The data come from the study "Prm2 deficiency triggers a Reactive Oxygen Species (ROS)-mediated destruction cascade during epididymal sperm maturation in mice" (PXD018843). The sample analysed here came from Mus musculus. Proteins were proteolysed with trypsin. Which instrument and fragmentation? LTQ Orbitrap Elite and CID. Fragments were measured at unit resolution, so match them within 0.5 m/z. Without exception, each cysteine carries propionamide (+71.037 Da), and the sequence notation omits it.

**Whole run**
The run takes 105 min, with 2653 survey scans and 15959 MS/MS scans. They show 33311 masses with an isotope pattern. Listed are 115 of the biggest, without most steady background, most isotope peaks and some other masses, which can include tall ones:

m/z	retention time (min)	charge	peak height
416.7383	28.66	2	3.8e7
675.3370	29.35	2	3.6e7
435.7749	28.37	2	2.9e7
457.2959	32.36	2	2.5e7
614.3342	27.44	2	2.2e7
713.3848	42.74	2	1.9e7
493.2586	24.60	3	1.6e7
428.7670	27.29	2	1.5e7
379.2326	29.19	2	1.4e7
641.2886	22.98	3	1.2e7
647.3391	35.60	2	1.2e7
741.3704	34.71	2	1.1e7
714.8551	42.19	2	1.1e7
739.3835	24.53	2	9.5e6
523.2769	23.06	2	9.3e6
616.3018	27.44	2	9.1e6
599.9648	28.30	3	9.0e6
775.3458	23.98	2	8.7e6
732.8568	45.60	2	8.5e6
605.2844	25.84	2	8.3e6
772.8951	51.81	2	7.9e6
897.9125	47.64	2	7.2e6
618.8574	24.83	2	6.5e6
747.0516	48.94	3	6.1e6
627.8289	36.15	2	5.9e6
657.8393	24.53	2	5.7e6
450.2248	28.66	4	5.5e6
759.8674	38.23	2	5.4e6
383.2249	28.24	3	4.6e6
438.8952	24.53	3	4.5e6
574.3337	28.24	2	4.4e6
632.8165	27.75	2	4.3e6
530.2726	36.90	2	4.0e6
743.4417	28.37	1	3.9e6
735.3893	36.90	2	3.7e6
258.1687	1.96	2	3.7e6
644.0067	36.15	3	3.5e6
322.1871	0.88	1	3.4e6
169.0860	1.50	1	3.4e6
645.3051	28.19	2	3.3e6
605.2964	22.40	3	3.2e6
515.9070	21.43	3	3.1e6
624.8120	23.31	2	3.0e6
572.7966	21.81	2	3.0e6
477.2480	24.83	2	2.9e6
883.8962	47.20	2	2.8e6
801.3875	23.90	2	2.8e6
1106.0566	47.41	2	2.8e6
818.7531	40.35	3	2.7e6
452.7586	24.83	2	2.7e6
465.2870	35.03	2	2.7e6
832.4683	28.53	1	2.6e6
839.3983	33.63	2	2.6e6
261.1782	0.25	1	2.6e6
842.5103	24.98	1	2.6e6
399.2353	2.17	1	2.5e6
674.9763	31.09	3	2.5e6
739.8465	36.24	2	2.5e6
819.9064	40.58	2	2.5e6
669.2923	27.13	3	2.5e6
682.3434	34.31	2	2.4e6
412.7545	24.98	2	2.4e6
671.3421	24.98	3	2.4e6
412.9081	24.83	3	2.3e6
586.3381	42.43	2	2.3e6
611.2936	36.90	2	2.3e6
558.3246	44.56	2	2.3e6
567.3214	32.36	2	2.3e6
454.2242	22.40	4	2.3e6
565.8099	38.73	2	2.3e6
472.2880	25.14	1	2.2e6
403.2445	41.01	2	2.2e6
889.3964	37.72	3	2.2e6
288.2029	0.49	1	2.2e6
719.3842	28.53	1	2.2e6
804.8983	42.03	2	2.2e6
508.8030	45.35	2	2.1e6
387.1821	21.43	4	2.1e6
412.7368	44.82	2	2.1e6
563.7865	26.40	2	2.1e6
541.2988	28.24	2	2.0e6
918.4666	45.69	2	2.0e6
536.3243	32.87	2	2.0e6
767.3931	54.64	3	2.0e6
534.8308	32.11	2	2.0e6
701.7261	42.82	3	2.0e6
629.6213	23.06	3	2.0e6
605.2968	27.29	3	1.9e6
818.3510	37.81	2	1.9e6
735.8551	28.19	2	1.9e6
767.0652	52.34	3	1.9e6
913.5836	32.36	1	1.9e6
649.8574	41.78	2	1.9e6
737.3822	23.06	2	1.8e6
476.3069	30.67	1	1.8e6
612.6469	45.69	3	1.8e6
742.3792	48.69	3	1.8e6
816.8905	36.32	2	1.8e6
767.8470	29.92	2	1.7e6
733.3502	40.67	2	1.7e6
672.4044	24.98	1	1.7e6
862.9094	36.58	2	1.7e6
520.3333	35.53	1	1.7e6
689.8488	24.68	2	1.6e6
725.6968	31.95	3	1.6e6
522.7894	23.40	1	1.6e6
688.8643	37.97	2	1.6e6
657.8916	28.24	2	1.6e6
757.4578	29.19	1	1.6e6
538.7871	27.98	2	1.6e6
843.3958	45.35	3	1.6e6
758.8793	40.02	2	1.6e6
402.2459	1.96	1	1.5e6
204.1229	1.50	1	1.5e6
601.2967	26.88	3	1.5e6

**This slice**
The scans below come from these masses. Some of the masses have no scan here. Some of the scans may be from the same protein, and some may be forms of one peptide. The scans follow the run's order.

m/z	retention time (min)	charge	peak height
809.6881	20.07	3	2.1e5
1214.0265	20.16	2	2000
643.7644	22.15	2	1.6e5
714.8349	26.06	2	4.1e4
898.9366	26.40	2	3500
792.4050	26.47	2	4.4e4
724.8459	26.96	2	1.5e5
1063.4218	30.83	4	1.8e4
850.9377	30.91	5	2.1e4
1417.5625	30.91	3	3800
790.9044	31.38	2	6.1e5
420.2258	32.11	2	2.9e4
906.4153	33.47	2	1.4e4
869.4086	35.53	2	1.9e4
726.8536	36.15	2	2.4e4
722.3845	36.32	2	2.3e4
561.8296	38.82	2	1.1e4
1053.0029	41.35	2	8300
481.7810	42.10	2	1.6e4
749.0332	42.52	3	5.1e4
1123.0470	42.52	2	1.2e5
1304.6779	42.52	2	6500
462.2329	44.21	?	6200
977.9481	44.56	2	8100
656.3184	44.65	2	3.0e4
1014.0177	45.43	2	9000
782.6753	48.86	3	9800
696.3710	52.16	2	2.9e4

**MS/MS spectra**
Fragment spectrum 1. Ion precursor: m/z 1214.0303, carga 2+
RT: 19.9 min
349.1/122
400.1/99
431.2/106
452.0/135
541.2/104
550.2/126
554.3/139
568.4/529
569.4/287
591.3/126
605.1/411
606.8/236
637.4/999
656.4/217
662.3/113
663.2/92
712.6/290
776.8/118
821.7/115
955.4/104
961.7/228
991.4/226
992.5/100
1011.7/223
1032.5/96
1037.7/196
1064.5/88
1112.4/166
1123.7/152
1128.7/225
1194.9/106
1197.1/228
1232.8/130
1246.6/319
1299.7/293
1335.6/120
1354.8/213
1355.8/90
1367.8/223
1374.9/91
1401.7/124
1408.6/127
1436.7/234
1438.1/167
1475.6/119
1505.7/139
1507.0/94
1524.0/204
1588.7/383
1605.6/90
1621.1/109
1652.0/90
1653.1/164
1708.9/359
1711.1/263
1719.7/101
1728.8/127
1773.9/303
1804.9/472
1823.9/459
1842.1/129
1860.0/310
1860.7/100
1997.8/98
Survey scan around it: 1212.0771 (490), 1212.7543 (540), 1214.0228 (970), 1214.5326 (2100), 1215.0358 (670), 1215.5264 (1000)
Peak annotations: 431.2 = b(4); 550.2 = b(5)-H2O; 568.4 = b(5); 605.1 = y(6); 637.4 = b(6)-H2O; 662.3 = y(7); 991.4 = y(11); 992.5 = y(11) M+1; 1037.7 = b(10)-NH3; 1123.7 = b(11)-H2O; 1128.7 = y(12); 1299.7 = b(13); 1436.7 = b(14); 1505.7 = b(15)-H2O; 1588.7 = y(17); 1652.0 = b(16); 1708.9 = b(17); 1804.9 = b(19)-H2O; 1860.0 = y(20)
Best match: ETSLHSPSNTSASHSQGGGPPTSGM[Oxidation] [fairly confident, 90%]
Protein: Synaptophysin-like protein 1 (Sypl1, O09117)

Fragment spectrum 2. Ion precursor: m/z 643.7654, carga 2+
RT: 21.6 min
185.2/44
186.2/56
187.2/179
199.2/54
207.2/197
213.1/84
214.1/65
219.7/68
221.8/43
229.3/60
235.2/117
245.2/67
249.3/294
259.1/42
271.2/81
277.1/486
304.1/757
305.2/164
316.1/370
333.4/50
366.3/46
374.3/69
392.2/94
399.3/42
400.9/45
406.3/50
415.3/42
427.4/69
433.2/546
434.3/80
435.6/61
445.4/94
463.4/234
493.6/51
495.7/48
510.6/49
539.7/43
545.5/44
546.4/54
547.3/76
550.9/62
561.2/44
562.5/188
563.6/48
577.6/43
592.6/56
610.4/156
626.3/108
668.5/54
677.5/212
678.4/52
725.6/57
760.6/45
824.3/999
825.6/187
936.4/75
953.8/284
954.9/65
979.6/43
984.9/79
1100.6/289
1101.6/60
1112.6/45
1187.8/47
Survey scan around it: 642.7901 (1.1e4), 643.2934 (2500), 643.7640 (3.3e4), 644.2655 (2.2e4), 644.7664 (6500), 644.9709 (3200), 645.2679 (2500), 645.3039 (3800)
Peak annotations: 187.2 = b(2); 304.1 = y(2); 316.1 = b(3)-H2O; 415.3 = y(3)-H2O; 433.2 = y(3); 434.3 = y(3) M+1; 445.4 = b(4)-H2O; 463.4 = b(4); 545.5 = y(4)-NH3; 550.9 = y(8)^2+; 562.5 = y(4); 563.6 = y(4) M+1; 592.6 = b(5)-H2O; 610.4 = b(5); 677.5 = y(5); 678.4 = y(5) M+1; 725.6 = b(6); 824.3 = y(6); 953.8 = y(7); 954.9 = y(7) M+1; 1100.6 = y(8); 1101.6 = y(8) M+1; 1112.6 = b(9); 1187.8 = y(9)
Best match: VSFEM[Oxidation]DEEER [confident, 99%]
Protein: MICOS complex subunit Mic25 (Chchd6, Q91VN4)

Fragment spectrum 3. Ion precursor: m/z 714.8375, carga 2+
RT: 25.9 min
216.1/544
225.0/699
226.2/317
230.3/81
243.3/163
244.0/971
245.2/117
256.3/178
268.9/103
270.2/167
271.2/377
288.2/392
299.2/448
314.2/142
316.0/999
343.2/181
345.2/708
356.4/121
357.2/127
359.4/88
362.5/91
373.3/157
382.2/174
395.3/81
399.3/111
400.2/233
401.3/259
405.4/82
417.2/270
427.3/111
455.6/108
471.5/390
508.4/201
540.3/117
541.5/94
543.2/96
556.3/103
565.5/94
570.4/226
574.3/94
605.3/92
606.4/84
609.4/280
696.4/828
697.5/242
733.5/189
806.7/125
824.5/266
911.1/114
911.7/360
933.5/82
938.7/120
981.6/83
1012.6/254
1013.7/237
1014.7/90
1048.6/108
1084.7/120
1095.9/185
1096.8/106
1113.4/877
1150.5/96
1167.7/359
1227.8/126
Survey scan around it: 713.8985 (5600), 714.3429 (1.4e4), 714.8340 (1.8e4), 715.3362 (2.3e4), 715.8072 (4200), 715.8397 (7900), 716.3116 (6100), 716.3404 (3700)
Peak annotations: 244.0 = y(2); 288.2 = a(2); 316.0 = b(2); 345.2 = y(3); 399.3 = b(3)-H2O; 417.2 = b(3); 508.4 = y(4); 605.3 = b(5); 609.4 = y(5); 696.4 = y(6); 697.5 = y(6) M+1; 733.5 = b(6); 824.5 = y(7); 911.7 = y(8); 1012.6 = y(9); 1084.7 = b(9); 1113.4 = y(10)
Best match: WETTSQSTYTPK [confident, 99%]
Protein: Luteinizing hormone beta (Lhb, A0A571BEL8)

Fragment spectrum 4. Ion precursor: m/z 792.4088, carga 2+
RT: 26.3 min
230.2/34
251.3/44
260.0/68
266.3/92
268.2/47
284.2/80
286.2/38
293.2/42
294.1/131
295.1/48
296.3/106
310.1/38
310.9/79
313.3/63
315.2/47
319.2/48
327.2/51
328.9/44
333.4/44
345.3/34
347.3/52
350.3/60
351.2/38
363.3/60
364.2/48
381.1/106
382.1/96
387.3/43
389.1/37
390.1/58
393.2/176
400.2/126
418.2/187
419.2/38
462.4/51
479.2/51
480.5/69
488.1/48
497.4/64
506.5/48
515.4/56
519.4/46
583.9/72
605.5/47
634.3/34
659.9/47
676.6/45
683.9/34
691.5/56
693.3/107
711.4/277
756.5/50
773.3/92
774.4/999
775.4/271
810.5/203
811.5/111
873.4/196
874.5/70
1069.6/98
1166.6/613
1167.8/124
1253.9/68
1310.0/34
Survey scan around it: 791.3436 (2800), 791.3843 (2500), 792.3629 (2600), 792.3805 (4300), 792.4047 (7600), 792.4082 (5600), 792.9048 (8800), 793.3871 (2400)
Peak annotations: 260.0 = b(3); 313.3 = b(4)-H2O; 400.2 = b(5)-H2O; 418.2 = b(5); 419.2 = b(5) M+1; 497.4 = b(6)-H2O; 515.4 = b(6); 519.4 = y(4); 583.9 = y(11)^2+; 693.3 = b(8)-H2O; 711.4 = b(8); 774.4 = y(7); 775.4 = y(7) M+1; 810.5 = b(9); 811.5 = b(9) M+1; 873.4 = y(8); 874.5 = y(8) M+1; 1069.6 = y(10); 1166.6 = y(11); 1167.8 = y(11) M+1
Best match: TSAASPPVVPSAEQSR [confident, 99%]
Protein: Protein phosphatase 1, regulatory (inhibitor) subunit 2, pseudogene 6 (Ppp1r2-ps1, A0ABA7IXH7)

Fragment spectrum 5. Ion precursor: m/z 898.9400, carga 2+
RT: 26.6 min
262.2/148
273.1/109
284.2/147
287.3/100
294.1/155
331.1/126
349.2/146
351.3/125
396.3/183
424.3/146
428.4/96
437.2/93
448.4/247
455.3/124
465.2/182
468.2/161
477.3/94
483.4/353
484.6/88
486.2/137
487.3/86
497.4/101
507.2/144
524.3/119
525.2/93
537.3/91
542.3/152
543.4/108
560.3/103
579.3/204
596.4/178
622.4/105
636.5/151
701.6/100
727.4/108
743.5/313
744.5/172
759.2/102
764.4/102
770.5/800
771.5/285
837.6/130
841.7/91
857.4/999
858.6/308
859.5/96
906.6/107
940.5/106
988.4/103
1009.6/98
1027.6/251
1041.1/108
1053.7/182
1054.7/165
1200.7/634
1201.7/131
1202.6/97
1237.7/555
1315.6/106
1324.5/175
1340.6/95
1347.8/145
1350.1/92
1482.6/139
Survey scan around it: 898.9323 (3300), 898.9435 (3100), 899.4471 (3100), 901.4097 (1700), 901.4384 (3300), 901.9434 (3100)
Peak annotations: 262.2 = y(2); 448.4 = y(4); 455.3 = b(5)-H2O; 542.3 = b(6)-H2O; 560.3 = b(6); 727.4 = b(8)-NH3; 770.5 = y(8); 771.5 = y(8) M+1; 857.4 = y(9); 858.6 = y(9) M+1; 940.5 = b(10); 1009.6 = b(11)-H2O; 1027.6 = b(11); 1053.7 = y(11); 1237.7 = y(13)
Best match: ATN[Deamidated]GQSPSPVSPGPASVSR [leaning, 80%]; ATNGQ[Deamidated]SPSPVSPGPASVSR [doubtful, 15%]
Too few site-determining ions to place the modification firmly.
Protein: Receptor accessory protein 6 (Reep6, D3YTR1)

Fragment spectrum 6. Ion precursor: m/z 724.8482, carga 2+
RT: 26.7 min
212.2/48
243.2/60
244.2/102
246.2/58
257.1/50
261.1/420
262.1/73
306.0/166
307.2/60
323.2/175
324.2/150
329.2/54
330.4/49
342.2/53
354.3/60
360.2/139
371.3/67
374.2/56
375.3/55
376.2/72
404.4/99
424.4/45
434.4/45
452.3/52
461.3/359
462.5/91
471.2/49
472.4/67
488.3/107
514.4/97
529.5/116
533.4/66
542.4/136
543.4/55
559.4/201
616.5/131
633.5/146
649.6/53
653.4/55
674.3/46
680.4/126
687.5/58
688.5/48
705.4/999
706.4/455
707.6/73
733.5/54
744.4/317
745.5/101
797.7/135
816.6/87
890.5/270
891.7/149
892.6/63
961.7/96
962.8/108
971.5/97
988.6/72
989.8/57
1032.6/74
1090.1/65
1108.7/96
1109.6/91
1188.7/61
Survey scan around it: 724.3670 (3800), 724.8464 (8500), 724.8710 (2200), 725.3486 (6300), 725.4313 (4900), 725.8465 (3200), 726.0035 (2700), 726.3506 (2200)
Peak annotations: 212.2 = b(2); 243.2 = y(2)-H2O; 244.2 = y(2)-NH3; 261.1 = y(2); 323.2 = b(3)-H2O; 342.2 = y(3)-H2O; 360.2 = y(3); 461.3 = y(4); 462.5 = y(4) M+1; 471.2 = b(4)-NH3; 488.3 = b(4); 542.4 = b(5)-NH3; 543.4 = b(5)-NH3 M+1; 559.4 = b(5); 616.5 = b(6); 687.5 = y(6)-H2O; 705.4 = y(6); 706.4 = y(6) M+1; 744.4 = b(7); 745.5 = b(7) M+1; 890.5 = y(8); 891.7 = y(8) M+1; 961.7 = y(9); 971.5 = b(9)-NH3; 988.6 = b(9); 1108.7 = y(10); 1188.7 = b(11)
Best match: NPEM[Oxidation]AGQPFTVNK [confident, 99%]
Protein: Luteinizing hormone beta (Lhb, A0A571BEL8)

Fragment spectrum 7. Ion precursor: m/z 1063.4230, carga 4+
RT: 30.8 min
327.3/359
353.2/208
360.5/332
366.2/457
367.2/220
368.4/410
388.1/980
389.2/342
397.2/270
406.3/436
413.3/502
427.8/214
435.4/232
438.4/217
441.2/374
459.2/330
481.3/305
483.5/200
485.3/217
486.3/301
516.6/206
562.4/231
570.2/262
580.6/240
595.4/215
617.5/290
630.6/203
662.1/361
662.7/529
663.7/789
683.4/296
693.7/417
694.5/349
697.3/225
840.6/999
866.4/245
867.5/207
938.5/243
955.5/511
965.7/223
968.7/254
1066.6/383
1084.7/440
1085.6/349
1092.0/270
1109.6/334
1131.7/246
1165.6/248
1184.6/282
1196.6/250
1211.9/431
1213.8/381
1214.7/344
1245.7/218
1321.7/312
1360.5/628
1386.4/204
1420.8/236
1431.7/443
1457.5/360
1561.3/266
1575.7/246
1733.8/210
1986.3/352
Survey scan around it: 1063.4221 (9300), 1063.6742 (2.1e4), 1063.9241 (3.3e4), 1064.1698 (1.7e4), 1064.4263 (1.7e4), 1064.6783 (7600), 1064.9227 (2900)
Peak annotations: 366.2 = b(3); 481.3 = b(4); 483.5 = y(8)^2+; 662.7 = y(5); 683.4 = a(6); 840.6 = b(7) or y(23)^3+; 955.5 = b(8); 965.7 = y(8); 1066.6 = y(9); 1084.7 = b(9); 1085.6 = b(9) M+1; 1109.6 = y(20)^2+; 1213.8 = b(10); 1214.7 = b(10) M+1; 1360.5 = b(11); 1431.7 = b(12); 1457.5 = b(26)^2+
Best match: DLHDDDEDEEM[Oxidation]AETADGESM[Oxidation]NVEESSQGSTTSDHLQHK [fairly confident, 90%]
Protein: Protein phosphatase 1, regulatory (inhibitor) subunit 2, pseudogene 6 (Ppp1r2-ps1, A0ABA7IXH7)

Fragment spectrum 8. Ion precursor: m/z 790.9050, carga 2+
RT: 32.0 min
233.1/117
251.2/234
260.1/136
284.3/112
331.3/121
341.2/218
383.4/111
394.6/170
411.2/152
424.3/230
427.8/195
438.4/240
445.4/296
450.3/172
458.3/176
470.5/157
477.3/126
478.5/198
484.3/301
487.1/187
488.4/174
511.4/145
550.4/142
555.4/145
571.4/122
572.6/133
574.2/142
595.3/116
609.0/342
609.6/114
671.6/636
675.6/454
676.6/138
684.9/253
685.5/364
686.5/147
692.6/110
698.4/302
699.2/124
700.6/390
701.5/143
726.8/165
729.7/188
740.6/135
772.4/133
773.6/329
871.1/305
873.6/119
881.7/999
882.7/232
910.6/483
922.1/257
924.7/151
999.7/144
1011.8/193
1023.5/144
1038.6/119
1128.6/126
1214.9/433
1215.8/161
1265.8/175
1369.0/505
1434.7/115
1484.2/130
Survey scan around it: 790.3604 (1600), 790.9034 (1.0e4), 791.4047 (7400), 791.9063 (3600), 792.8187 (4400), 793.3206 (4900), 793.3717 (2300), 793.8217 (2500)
Peak annotations: 331.3 = y(3); 445.4 = y(4); 478.5 = b(5)-H2O; 671.6 = y(6); 700.6 = b(7); 701.5 = b(7) M+1; 881.7 = y(8); 882.7 = y(8) M+1; 910.6 = b(9); 1011.8 = y(9)-NH3; 1214.9 = y(11); 1215.8 = y(11) M+1; 1369.0 = y(13)
Best match: IVPGEGM[Oxidation]PLPENPSK [confident, 98%]
Protein: DnaJ homolog subfamily B member 13 (Dnajb13, Q80Y75)

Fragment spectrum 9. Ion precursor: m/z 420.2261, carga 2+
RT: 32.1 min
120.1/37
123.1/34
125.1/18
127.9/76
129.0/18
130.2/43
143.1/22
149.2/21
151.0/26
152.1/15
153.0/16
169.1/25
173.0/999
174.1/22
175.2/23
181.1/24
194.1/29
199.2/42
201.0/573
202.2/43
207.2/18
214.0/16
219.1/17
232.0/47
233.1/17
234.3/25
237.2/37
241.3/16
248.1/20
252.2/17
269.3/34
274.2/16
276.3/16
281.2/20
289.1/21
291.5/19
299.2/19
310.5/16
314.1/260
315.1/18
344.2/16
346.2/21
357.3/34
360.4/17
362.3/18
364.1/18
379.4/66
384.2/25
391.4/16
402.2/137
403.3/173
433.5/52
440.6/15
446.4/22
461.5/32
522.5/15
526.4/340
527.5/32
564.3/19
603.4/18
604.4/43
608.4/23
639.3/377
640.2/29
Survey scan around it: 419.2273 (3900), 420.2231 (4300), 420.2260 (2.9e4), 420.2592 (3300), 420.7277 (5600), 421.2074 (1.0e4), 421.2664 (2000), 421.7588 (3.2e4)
Peak annotations: 120.1 = Imm-F; 173.0 = a(2); 175.2 = y(1); 201.0 = b(2); 232.0 = y(2); 314.1 = b(3); 526.4 = y(4); 527.5 = y(4) M+1; 608.4 = b(5); 639.3 = y(5); 640.2 = y(5) M+1
Best match: SLLFM[Oxidation]GR [fairly confident, 95%]
Protein: Serine (or cysteine) peptidase inhibitor, clade A (alpha-1 antiproteinase, antitrypsin), member 16 (Serpina16, D3Z660)

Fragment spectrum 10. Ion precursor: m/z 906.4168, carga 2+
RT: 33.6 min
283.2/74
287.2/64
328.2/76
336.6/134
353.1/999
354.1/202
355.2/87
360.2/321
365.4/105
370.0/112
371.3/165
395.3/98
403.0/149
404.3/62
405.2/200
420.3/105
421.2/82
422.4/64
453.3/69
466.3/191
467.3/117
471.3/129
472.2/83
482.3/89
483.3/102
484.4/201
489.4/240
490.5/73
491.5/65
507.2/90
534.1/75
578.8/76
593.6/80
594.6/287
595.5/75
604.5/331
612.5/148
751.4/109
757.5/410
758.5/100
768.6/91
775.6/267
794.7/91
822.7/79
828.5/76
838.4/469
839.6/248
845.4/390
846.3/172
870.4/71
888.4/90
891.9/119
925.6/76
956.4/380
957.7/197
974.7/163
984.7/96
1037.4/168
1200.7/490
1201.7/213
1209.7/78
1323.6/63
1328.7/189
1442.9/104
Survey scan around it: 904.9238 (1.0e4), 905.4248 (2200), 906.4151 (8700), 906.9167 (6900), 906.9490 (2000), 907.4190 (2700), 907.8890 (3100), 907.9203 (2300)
Peak annotations: 360.2 = y(3); 371.3 = b(3); 471.3 = y(4)-H2O; 484.4 = b(4); 489.4 = y(4); 490.5 = y(4) M+1; 594.6 = b(5)-H2O; 604.5 = y(5); 612.5 = b(5); 751.4 = y(6); 757.5 = b(6)-H2O; 775.6 = b(6); 838.4 = y(7); 839.6 = y(7) M+1; 974.7 = b(8); 1200.7 = y(10); 1201.7 = y(10) M+1; 1328.7 = y(11)
Best match: ELQLQYQASM[Oxidation]DEQGR [confident, 98%]
Protein: Coiled-coil domain-containing protein 136 (Ccdc136, Q3TVA9)

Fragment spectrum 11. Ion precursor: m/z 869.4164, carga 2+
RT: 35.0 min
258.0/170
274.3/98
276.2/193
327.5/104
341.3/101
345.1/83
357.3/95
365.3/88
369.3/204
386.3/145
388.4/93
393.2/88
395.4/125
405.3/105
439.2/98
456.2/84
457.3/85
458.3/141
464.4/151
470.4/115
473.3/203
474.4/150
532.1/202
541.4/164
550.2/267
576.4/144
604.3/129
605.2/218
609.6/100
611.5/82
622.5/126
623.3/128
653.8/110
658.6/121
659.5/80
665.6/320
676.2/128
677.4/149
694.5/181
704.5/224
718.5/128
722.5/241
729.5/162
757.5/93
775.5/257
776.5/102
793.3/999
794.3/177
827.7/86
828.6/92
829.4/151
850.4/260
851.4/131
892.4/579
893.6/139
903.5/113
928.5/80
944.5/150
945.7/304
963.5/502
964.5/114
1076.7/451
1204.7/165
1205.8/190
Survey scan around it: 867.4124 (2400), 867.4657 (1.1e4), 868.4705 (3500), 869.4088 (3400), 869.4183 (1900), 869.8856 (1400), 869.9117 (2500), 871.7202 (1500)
Peak annotations: 274.3 = y(2); 276.2 = b(2); 405.3 = b(3); 550.2 = y(4); 665.6 = y(5); 757.5 = b(6)-H2O; 775.5 = b(6); 776.5 = b(6) M+1; 793.3 = y(6); 794.3 = y(6) M+1; 829.4 = b(7)-NH3; 892.4 = y(7); 893.6 = y(7) M+1; 928.5 = b(8)-NH3; 945.7 = b(8); 963.5 = y(8); 964.5 = y(8) M+1; 1076.7 = y(9); 1204.7 = y(10)
Best match: FQQ[Deamidated]EQLAVQDEM[Oxidation]VR [leaning, 65%]; FQ[Deamidated]QEQLAVQDEM[Oxidation]VR [doubtful, 15%]
Too few site-determining ions to place the modification firmly.
Protein: MICOS complex subunit Mic25 (Chchd6, Q91VN4), if the peptide is right

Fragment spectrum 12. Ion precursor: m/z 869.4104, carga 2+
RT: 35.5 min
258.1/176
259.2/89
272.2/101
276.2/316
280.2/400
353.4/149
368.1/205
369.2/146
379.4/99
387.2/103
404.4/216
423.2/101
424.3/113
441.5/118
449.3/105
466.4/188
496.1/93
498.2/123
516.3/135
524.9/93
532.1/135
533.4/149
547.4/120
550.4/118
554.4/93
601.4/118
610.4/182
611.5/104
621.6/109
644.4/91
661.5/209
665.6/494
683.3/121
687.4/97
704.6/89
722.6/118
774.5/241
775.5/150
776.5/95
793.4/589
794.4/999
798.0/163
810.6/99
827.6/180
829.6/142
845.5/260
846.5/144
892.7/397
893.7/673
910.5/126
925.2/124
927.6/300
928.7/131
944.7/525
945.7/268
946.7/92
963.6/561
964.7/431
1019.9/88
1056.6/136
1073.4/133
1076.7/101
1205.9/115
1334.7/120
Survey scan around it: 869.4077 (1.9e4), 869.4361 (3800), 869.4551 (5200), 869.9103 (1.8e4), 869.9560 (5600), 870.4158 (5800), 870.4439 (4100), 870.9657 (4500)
Peak annotations: 276.2 = b(2); 387.2 = b(3)-NH3; 404.4 = b(3); 516.3 = b(4)-NH3; 533.4 = b(4); 550.4 = y(4); 644.4 = b(5)-H2O; 665.6 = y(5); 793.4 = y(6); 829.6 = b(7)-NH3; 892.7 = y(7); 927.6 = b(8)-H2O; 928.7 = b(8)-H2O M+1; 963.6 = y(8); 964.7 = y(8) M+1; 1056.6 = b(9)-NH3; 1076.7 = y(9); 1205.9 = y(10); 1334.7 = y(11)
Best match: FQQEQ[Deamidated]LAVQDEM[Oxidation]VR [fairly confident, 90%]
Protein: MICOS complex subunit Mic25 (Chchd6, Q91VN4)

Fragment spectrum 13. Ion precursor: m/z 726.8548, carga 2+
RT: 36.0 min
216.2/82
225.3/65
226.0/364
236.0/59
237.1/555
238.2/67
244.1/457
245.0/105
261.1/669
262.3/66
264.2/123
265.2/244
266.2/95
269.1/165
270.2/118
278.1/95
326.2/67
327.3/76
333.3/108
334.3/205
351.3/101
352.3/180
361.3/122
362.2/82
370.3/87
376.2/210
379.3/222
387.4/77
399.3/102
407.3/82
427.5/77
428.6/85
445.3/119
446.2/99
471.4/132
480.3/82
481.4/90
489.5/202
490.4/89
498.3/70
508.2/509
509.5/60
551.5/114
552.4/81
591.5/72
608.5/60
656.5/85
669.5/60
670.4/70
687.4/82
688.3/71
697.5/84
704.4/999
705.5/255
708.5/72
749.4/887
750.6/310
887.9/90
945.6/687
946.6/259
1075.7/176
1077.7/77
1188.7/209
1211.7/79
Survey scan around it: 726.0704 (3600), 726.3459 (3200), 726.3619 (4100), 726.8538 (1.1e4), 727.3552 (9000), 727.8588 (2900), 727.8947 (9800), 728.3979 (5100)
Peak annotations: 237.1 = a(2); 261.1 = y(2); 265.2 = b(2); 351.3 = a(3); 361.3 = b(3)-H2O; 376.2 = y(3); 379.3 = b(3); 471.4 = y(4)-H2O; 480.3 = a(4); 489.5 = y(4); 490.4 = y(4) M+1; 508.2 = b(4); 687.4 = b(6)-NH3; 704.4 = b(6); 705.5 = b(6) M+1; 749.4 = y(6); 945.6 = y(8); 946.6 = y(8) M+1; 1077.7 = b(9); 1188.7 = y(10)
Best match: TYNEPVPYIDNK [confident, 99%]
Protein: Ciliary microtubule inner protein 6 (Cimip6, Q5SPV6)

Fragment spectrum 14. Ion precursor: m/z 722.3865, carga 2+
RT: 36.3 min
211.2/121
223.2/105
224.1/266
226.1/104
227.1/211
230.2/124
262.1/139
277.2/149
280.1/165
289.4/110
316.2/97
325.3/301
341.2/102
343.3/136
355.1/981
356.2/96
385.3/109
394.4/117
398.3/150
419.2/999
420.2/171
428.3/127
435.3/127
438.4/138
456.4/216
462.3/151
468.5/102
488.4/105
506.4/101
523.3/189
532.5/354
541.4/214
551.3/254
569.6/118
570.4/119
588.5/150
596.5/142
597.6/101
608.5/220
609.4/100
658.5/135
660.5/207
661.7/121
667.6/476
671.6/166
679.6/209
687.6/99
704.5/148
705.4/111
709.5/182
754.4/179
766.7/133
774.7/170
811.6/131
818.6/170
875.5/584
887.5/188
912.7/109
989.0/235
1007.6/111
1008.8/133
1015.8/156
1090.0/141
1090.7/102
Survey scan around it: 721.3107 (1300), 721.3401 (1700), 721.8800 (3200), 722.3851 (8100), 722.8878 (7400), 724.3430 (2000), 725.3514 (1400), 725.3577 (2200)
Peak annotations: 211.2 = b(2); 355.1 = b(4); 356.2 = b(4) M+1; 419.2 = y(3); 420.2 = y(3) M+1; 428.3 = a(5); 438.4 = b(5)-H2O or y(8)^2+; 456.4 = b(5); 532.5 = y(4); 541.4 = a(6); 551.3 = b(6)-H2O; 569.6 = b(6); 608.5 = b(7)-H2O or y(12)-H2O^2+; 660.5 = y(5); 818.6 = y(7); 875.5 = y(8); 912.7 = b(10); 1007.6 = b(11)-H2O; 1008.8 = b(11)-NH3
Best match: LPSGTLGSAQLPM[Oxidation]R [confident, 99%]
Protein: Receptor accessory protein 6 (Reep6, D3YTR1)

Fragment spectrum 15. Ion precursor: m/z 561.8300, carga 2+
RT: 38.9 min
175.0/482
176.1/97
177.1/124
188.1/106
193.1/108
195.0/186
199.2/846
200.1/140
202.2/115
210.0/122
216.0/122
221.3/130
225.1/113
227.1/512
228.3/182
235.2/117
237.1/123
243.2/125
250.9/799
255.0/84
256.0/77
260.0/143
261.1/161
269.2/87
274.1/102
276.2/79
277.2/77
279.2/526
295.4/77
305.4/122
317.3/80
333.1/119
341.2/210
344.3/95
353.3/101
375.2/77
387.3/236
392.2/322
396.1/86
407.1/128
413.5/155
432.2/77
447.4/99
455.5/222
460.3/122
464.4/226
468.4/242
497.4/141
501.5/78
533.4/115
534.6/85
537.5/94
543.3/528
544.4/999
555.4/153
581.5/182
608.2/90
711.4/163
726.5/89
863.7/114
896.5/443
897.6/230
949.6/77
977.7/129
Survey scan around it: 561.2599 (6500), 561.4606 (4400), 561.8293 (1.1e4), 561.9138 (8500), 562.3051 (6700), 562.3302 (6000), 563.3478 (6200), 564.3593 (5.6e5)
Peak annotations: 199.2 = a(2); 227.1 = b(2); 243.2 = y(2)-NH3; 468.4 = y(4); 581.5 = y(5); 726.5 = b(7); 863.7 = b(8); 896.5 = y(8); 897.6 = y(8) M+1
Best match: LIGEELAHLK [fairly confident, 95%]
Protein: Ataxin-3 (Atxn3, Q9CVD2)

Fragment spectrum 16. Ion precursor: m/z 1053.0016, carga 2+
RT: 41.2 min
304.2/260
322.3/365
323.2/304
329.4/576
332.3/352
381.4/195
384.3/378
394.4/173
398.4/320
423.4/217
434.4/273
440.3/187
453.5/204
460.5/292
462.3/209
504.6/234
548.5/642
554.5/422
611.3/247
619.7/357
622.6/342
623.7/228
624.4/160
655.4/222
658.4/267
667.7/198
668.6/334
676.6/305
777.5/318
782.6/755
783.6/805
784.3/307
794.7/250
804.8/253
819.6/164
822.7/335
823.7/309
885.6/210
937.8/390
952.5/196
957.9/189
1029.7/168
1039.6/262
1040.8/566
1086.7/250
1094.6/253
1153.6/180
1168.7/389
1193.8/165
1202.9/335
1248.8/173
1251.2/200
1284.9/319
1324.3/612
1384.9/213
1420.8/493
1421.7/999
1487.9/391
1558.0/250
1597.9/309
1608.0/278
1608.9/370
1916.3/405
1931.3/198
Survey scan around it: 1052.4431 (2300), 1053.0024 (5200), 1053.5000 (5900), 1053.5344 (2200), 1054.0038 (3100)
Peak annotations: 381.4 = b(4)-NH3; 398.4 = b(4); 434.4 = y(4); 548.5 = y(5); 619.7 = y(6); 667.7 = b(6)-H2O; 668.6 = b(6)-NH3; 782.6 = y(7); 794.7 = a(7); 822.7 = b(7); 937.8 = b(8); 952.5 = y(9); 1039.6 = y(10); 1153.6 = b(10); 1168.7 = y(11); 1193.8 = b(11)-NH3; 1420.8 = y(13); 1558.0 = b(14)
Best match: LGINTWHDESGIYANSEAK [confident, 99%]
Protein: Cilia- and flagella-associated protein 95 (Cfap95, Q9CQC3)

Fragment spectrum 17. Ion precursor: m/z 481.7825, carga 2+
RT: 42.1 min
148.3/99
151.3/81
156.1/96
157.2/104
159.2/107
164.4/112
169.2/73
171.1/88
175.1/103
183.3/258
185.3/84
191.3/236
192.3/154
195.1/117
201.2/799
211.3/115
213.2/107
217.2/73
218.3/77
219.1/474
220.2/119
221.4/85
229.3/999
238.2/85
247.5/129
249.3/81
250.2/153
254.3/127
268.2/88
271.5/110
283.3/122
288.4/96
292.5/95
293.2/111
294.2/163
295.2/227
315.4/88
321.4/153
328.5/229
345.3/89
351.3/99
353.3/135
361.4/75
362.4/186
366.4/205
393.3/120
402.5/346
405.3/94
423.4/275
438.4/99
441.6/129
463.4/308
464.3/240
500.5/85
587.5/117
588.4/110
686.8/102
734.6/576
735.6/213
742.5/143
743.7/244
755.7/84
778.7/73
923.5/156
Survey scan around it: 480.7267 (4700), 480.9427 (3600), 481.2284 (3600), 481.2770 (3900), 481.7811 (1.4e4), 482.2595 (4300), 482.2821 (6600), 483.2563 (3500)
Peak annotations: 201.2 = a(2); 211.3 = b(2)-H2O; 229.3 = b(2); 328.5 = b(3); 441.6 = b(4); 734.6 = y(6); 735.6 = y(6) M+1
Best match: VEVIFIDK [fairly confident, 85%]
Protein: Fibrous sheath CABYR-binding protein (Fscb, A1EGX6)

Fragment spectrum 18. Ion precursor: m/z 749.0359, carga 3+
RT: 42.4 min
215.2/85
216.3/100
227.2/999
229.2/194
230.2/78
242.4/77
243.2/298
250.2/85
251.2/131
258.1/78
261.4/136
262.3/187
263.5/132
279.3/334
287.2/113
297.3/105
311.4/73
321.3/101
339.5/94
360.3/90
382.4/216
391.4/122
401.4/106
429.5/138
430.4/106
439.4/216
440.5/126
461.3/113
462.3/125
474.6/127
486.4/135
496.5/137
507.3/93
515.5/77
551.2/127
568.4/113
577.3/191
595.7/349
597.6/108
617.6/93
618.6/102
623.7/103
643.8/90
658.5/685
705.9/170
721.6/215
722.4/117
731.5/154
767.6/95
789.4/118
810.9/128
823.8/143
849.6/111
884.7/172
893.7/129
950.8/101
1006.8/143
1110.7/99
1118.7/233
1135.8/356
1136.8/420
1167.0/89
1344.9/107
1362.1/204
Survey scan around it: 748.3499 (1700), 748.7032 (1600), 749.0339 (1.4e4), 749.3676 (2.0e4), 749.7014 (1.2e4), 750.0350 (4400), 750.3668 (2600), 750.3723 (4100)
Peak annotations: 262.3 = y(2); 391.4 = y(3); 462.3 = y(4); 568.4 = b(10)^2+; 658.5 = y(6); 884.7 = y(8); 893.7 = b(8); 1006.8 = b(9); 1110.7 = y(10); 1135.8 = b(10)
Best match: LPTEPEPELEPEPEPVAESR [confident, 99%]
Protein: Sperm equatorial segment protein 1 (Spesp1, Q9D5A0)

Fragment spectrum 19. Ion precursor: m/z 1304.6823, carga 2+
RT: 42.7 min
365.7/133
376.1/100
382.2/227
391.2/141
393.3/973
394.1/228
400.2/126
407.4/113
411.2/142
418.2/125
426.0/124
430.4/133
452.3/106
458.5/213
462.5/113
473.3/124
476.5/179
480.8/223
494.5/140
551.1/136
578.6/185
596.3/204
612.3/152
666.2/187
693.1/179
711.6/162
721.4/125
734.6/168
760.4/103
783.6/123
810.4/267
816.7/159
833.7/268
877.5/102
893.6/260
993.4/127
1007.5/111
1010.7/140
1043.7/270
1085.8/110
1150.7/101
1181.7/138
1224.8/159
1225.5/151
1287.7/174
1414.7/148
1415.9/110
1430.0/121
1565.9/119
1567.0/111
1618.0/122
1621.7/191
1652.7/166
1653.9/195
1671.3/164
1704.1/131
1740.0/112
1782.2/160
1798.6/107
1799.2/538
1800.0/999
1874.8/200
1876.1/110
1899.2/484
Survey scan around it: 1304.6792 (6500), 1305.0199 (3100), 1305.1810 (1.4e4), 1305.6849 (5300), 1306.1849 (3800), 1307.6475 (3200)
Against scan 4, the neutral mass is about 1024.55 Da heavier. The peaks in common include scan 4's b(5), b(8) and b(9). Shifted by that mass: scan 4's y(7) to 1799.2 (y(16) here).
Peak annotations: 400.2 = b(5)-H2O; 418.2 = b(5); 458.5 = y(4)-H2O; 476.5 = y(4); 612.3 = b(7); 711.6 = b(8); 734.6 = y(6); 783.6 = b(16)^2+; 810.4 = b(9); 833.7 = y(7); 1043.7 = y(9); 1565.9 = b(16); 1567.0 = b(16) M+1; 1782.2 = y(16)-NH3; 1799.2 = y(16)
Best match: TSAASPPVVPSAEQSRPIVEEELSK [fairly confident, 90%]
Protein: Protein phosphatase 1, regulatory (inhibitor) subunit 2, pseudogene 6 (Ppp1r2-ps1, A0ABA7IXH7)

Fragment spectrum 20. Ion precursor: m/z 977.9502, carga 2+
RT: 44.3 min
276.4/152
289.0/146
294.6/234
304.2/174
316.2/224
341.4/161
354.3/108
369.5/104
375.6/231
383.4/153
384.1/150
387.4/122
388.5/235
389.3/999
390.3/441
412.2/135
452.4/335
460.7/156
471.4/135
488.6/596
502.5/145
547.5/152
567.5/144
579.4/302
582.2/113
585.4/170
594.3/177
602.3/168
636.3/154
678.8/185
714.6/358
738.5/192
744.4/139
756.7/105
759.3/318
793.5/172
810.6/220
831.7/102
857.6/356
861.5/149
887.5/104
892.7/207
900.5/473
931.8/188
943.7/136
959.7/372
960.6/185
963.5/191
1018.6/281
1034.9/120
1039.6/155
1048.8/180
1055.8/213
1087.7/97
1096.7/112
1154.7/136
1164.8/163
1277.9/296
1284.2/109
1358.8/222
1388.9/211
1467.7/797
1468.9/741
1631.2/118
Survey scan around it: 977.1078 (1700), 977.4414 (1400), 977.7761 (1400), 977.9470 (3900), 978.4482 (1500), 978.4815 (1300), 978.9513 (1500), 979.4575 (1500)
Peak annotations: 304.2 = y(2); 389.3 = b(3); 471.4 = b(4)-NH3; 488.6 = b(4); 567.5 = b(5)-H2O; 579.4 = y(4); 585.4 = b(5); 793.5 = y(6); 900.5 = b(8); 1154.7 = y(9); 1358.8 = b(12)-H2O; 1467.7 = y(12); 1468.9 = y(12) M+1
Best match: IFQVPSEVM[Oxidation]DDVM[Oxidation]QER [confident, 99%]
Protein: Spermatogenesis-associated protein 19, mitochondrial (Spata19, Q9DAQ9)

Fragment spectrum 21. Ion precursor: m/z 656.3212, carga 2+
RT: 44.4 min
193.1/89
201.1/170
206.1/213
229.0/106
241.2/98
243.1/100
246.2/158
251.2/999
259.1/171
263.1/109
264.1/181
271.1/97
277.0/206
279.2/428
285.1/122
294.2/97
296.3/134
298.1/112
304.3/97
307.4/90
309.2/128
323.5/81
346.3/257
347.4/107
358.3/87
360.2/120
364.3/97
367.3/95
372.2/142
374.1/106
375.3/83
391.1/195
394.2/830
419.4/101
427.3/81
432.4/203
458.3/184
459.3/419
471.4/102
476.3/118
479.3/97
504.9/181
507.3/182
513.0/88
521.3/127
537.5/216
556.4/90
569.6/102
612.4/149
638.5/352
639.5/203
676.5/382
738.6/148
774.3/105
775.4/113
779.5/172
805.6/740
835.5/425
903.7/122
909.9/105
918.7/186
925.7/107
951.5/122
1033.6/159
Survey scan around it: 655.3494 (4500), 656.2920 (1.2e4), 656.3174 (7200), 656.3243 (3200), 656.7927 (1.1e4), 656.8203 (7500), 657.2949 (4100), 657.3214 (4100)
Peak annotations: 246.2 = y(2); 251.2 = a(2); 279.2 = b(2); 394.2 = b(3); 458.3 = y(4)-H2O; 476.3 = y(4); 479.3 = a(4); 507.3 = b(4); 676.5 = y(6); 805.6 = y(7); 1033.6 = y(9)
Best match: DYDIESLETVK [confident, 99%]
Protein: Cilia- and flagella-associated protein 95 (Cfap95, Q9CQC3)

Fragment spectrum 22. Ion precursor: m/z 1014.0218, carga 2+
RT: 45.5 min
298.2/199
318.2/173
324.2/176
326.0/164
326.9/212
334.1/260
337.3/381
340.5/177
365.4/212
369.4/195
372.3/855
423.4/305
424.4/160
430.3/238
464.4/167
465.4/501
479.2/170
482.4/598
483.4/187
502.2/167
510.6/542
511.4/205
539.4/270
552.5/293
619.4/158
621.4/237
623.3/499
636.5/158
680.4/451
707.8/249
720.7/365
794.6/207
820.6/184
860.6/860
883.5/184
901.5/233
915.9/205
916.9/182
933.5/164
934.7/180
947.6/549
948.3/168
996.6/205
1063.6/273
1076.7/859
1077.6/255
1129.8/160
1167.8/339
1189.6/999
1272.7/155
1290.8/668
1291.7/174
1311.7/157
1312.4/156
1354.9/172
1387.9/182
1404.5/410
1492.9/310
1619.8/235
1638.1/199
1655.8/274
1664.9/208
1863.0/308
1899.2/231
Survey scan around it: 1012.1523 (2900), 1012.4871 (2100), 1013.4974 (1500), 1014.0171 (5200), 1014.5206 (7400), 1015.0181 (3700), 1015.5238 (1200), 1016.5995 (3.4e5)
Peak annotations: 298.2 = b(3); 369.4 = a(4); 372.3 = y(3); 482.4 = y(4)-H2O or a(5); 510.6 = b(5); 511.4 = b(5) M+1; 623.3 = b(6); 820.6 = b(8)-H2O; 860.6 = y(8); 934.7 = b(9)-NH3; 947.6 = y(9); 1063.6 = b(10)-NH3; 1076.7 = y(10); 1077.6 = y(10) M+1; 1167.8 = b(11); 1189.6 = y(11); 1272.7 = y(12)-H2O; 1290.8 = y(12); 1291.7 = y(12) M+1; 1311.7 = b(13); 1638.1 = b(16)-H2O; 1655.8 = b(16); 1863.0 = b(18)-H2O
Best match: APEVLLNTLESGSSEQPQK [confident, 99%]
Protein: Ciliary microtubule inner protein 6 (Cimip6, Q5SPV6)

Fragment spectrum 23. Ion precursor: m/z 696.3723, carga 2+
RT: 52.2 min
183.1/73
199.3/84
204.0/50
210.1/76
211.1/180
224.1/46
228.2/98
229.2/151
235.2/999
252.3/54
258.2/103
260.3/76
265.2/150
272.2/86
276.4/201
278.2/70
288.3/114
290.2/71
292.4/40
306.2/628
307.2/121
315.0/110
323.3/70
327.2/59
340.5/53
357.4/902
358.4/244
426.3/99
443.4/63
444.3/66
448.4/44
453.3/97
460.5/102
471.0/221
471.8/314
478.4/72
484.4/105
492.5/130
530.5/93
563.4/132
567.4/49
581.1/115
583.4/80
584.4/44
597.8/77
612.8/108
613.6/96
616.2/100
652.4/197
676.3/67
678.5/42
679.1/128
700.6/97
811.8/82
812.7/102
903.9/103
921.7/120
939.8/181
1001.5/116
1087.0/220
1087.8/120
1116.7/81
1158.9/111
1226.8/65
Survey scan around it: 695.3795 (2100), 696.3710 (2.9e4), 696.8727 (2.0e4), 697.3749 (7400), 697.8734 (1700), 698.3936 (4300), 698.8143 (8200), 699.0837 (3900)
Peak annotations: 235.2 = b(2); 260.3 = y(2); 278.2 = a(3); 288.3 = b(3)-H2O; 306.2 = b(3); 340.5 = y(3)-NH3; 357.4 = y(3); 358.4 = y(3) M+1; 453.3 = b(4); 471.8 = y(4); 563.4 = b(5)-H2O; 567.4 = y(5)-NH3; 676.3 = b(6)-H2O; 811.8 = y(7); 921.7 = b(8); 939.8 = y(8); 1087.0 = y(9); 1087.8 = y(9) M+1; 1226.8 = y(11)-H2O
Best match: M[Oxidation]SAFQINLNPLK [confident, 99%]
Protein: Synaptophysin-like protein 1 (Sypl1, O09117)

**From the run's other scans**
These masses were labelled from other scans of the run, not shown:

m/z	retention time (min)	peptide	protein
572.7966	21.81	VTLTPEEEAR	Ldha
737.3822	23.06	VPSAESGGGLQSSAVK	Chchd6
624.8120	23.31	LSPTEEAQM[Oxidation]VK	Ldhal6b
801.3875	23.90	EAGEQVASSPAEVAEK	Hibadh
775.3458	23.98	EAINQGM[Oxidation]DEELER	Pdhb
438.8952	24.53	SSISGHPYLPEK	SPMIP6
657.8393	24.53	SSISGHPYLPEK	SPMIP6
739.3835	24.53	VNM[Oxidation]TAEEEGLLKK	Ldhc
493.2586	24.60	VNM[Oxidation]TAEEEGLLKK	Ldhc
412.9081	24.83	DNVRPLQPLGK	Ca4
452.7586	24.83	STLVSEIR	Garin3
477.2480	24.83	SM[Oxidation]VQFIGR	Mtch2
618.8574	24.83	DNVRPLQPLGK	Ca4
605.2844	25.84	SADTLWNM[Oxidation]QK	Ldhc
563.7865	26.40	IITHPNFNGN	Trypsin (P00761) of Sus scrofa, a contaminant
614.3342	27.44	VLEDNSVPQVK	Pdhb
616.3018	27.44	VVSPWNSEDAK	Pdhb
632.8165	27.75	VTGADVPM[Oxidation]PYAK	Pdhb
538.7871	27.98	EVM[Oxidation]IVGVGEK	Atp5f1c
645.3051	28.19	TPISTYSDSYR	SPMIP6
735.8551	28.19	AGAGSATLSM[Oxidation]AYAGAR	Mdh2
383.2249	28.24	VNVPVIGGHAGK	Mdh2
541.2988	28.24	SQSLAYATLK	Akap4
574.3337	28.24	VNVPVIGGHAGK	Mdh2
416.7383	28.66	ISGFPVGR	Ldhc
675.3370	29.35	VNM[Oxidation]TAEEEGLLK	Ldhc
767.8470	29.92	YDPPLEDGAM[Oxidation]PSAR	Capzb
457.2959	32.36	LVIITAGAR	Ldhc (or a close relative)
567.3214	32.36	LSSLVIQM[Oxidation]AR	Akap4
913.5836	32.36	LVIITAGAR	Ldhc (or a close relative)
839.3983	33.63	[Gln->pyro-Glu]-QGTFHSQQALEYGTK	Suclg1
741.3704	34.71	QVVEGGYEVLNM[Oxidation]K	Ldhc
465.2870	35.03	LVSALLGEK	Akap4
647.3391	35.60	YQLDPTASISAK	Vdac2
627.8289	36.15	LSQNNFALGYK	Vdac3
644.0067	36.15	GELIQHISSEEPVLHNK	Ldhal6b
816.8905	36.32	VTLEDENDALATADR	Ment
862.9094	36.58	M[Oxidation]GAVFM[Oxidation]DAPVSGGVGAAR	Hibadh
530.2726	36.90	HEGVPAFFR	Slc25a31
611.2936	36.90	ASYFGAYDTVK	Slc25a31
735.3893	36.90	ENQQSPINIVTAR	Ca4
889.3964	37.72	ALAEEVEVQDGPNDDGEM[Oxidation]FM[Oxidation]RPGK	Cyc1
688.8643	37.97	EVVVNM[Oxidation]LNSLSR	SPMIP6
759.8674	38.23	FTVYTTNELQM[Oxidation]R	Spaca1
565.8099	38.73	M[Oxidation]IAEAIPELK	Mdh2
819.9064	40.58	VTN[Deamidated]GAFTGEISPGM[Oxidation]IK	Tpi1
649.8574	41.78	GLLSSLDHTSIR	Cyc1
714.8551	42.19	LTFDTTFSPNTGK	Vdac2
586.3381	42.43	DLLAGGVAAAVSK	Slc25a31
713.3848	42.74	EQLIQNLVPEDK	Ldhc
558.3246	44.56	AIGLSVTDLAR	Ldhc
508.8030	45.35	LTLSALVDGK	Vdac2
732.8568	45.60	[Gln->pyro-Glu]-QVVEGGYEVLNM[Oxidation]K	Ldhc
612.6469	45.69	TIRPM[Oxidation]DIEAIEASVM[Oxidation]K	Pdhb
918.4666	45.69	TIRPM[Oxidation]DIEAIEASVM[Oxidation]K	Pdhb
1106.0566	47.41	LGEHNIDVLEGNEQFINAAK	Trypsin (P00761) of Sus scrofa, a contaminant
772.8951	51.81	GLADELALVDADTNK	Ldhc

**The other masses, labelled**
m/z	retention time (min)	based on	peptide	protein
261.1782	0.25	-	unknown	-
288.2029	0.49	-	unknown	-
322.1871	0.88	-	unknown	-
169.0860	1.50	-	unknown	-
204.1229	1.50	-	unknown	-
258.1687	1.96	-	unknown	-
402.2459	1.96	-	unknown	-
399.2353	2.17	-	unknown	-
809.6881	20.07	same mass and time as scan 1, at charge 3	ETSLHSPSNTSASHSQGGGPPTSGM[Oxidation]	Sypl1
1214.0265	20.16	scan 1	ETSLHSPSNTSASHSQGGGPPTSGM[Oxidation]	Sypl1
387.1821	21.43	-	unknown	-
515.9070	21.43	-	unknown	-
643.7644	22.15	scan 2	VSFEM[Oxidation]DEEER	Chchd6
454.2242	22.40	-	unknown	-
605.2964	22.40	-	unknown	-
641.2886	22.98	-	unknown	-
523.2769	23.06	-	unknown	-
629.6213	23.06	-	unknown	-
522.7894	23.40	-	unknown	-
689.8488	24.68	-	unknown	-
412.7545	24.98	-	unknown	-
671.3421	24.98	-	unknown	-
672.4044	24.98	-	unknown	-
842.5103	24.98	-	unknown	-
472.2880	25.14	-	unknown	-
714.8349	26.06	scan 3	WETTSQSTYTPK	Lhb
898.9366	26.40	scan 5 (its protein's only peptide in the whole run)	ATN[Deamidated]GQSPSPVSPGPASVSR (site uncertain)	Reep6 (rests on one peptide)
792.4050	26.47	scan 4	TSAASPPVVPSAEQSR	Ppp1r2-ps1
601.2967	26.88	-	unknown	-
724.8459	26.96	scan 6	NPEM[Oxidation]AGQPFTVNK	Lhb
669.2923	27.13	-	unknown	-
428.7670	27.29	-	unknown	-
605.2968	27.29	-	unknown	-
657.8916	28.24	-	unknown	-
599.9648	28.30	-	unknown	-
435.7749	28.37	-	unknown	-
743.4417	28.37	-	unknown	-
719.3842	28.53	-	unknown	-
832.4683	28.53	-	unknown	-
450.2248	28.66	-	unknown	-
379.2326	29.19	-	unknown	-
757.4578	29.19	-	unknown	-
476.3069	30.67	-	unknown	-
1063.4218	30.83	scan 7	DLHDDDEDEEM[Oxidation]AETADGESM[Oxidation]NVEESSQGSTTSDHLQHK	Ppp1r2-ps1
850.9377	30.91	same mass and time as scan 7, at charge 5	DLHDDDEDEEM[Oxidation]AETADGESM[Oxidation]NVEESSQGSTTSDHLQHK	Ppp1r2-ps1
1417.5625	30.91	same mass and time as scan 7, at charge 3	DLHDDDEDEEM[Oxidation]AETADGESM[Oxidation]NVEESSQGSTTSDHLQHK	Ppp1r2-ps1
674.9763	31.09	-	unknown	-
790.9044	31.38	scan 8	IVPGEGM[Oxidation]PLPENPSK	Dnajb13
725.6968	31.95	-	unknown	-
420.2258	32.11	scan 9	SLLFM[Oxidation]GR	Serpina16
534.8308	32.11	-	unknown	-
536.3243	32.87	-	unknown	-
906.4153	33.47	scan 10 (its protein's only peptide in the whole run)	ELQLQYQASM[Oxidation]DEQGR	Ccdc136 (rests on one peptide)
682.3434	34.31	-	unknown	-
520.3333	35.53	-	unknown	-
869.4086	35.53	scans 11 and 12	FQQEQ[Deamidated]LAVQDEM[Oxidation]VR	Chchd6
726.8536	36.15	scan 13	TYNEPVPYIDNK	Cimip6
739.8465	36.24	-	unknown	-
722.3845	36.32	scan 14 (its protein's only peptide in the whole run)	LPSGTLGSAQLPM[Oxidation]R	Reep6 (rests on one peptide)
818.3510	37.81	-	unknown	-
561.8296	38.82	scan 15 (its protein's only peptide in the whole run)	LIGEELAHLK	Atxn3 (rests on one peptide)
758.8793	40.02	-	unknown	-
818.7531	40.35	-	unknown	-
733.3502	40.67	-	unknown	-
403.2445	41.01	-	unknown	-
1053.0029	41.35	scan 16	LGINTWHDESGIYANSEAK	Cfap95
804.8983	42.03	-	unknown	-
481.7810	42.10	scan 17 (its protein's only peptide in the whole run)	VEVIFIDK	Fscb (rests on one peptide)
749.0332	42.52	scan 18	LPTEPEPELEPEPEPVAESR	Spesp1
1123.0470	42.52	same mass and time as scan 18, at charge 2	LPTEPEPELEPEPEPVAESR	Spesp1
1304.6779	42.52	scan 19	TSAASPPVVPSAEQSRPIVEEELSK	Ppp1r2-ps1
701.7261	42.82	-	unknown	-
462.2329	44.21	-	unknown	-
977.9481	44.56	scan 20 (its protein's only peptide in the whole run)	IFQVPSEVM[Oxidation]DDVM[Oxidation]QER	Spata19 (rests on one peptide)
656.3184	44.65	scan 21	DYDIESLETVK	Cfap95
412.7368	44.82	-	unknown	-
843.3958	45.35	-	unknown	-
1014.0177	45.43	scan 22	APEVLLNTLESGSSEQPQK	Cimip6
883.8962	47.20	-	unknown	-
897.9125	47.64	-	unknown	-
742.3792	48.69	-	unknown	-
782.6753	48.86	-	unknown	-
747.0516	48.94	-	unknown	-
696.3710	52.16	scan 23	M[Oxidation]SAFQINLNPLK	Sypl1
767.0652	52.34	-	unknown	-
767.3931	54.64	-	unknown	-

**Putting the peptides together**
- Scans 1 and 23: 2 peptides of Synaptophysin-like protein 1 (Sypl1, O09117). These scans cover residues 19-30 and 237-261 of its 261 residues.
- Scans 2 and 12: 2 peptides of MICOS complex subunit Mic25 (Chchd6, Q91VN4). These scans cover residues 12-21 and 128-141 of its 273 residues. Scan 11 may belong here too.
- Scans 3 and 6: 2 peptides of Luteinizing hormone beta (Lhb, A0A571BEL8). These scans cover residues 69-80 and 172-184 of its 310 residues.
- Scans 4, 7 and 19: 3 peptides of Protein phosphatase 1, regulatory (inhibitor) subunit 2, pseudogene 6 (Ppp1r2-ps1, A0ABA7IXH7). These scans cover residues 19-43 and 165-202 of its 206 residues.
- Scans 5 and 14: 2 peptides of Receptor accessory protein 6 (Reep6, D3YTR1). These scans cover residues 362-380 and 416-429 of its 599 residues.
- Scans 13 and 22: 2 peptides of Ciliary microtubule inner protein 6 (Cimip6, Q5SPV6). These scans cover residues 61-72 and 188-206 of its 233 residues.
- Scans 16 and 21: 2 peptides of Cilia- and flagella-associated protein 95 (Cfap95, Q9CQC3). These scans cover residues 61-71 and 196-214 of its 228 residues.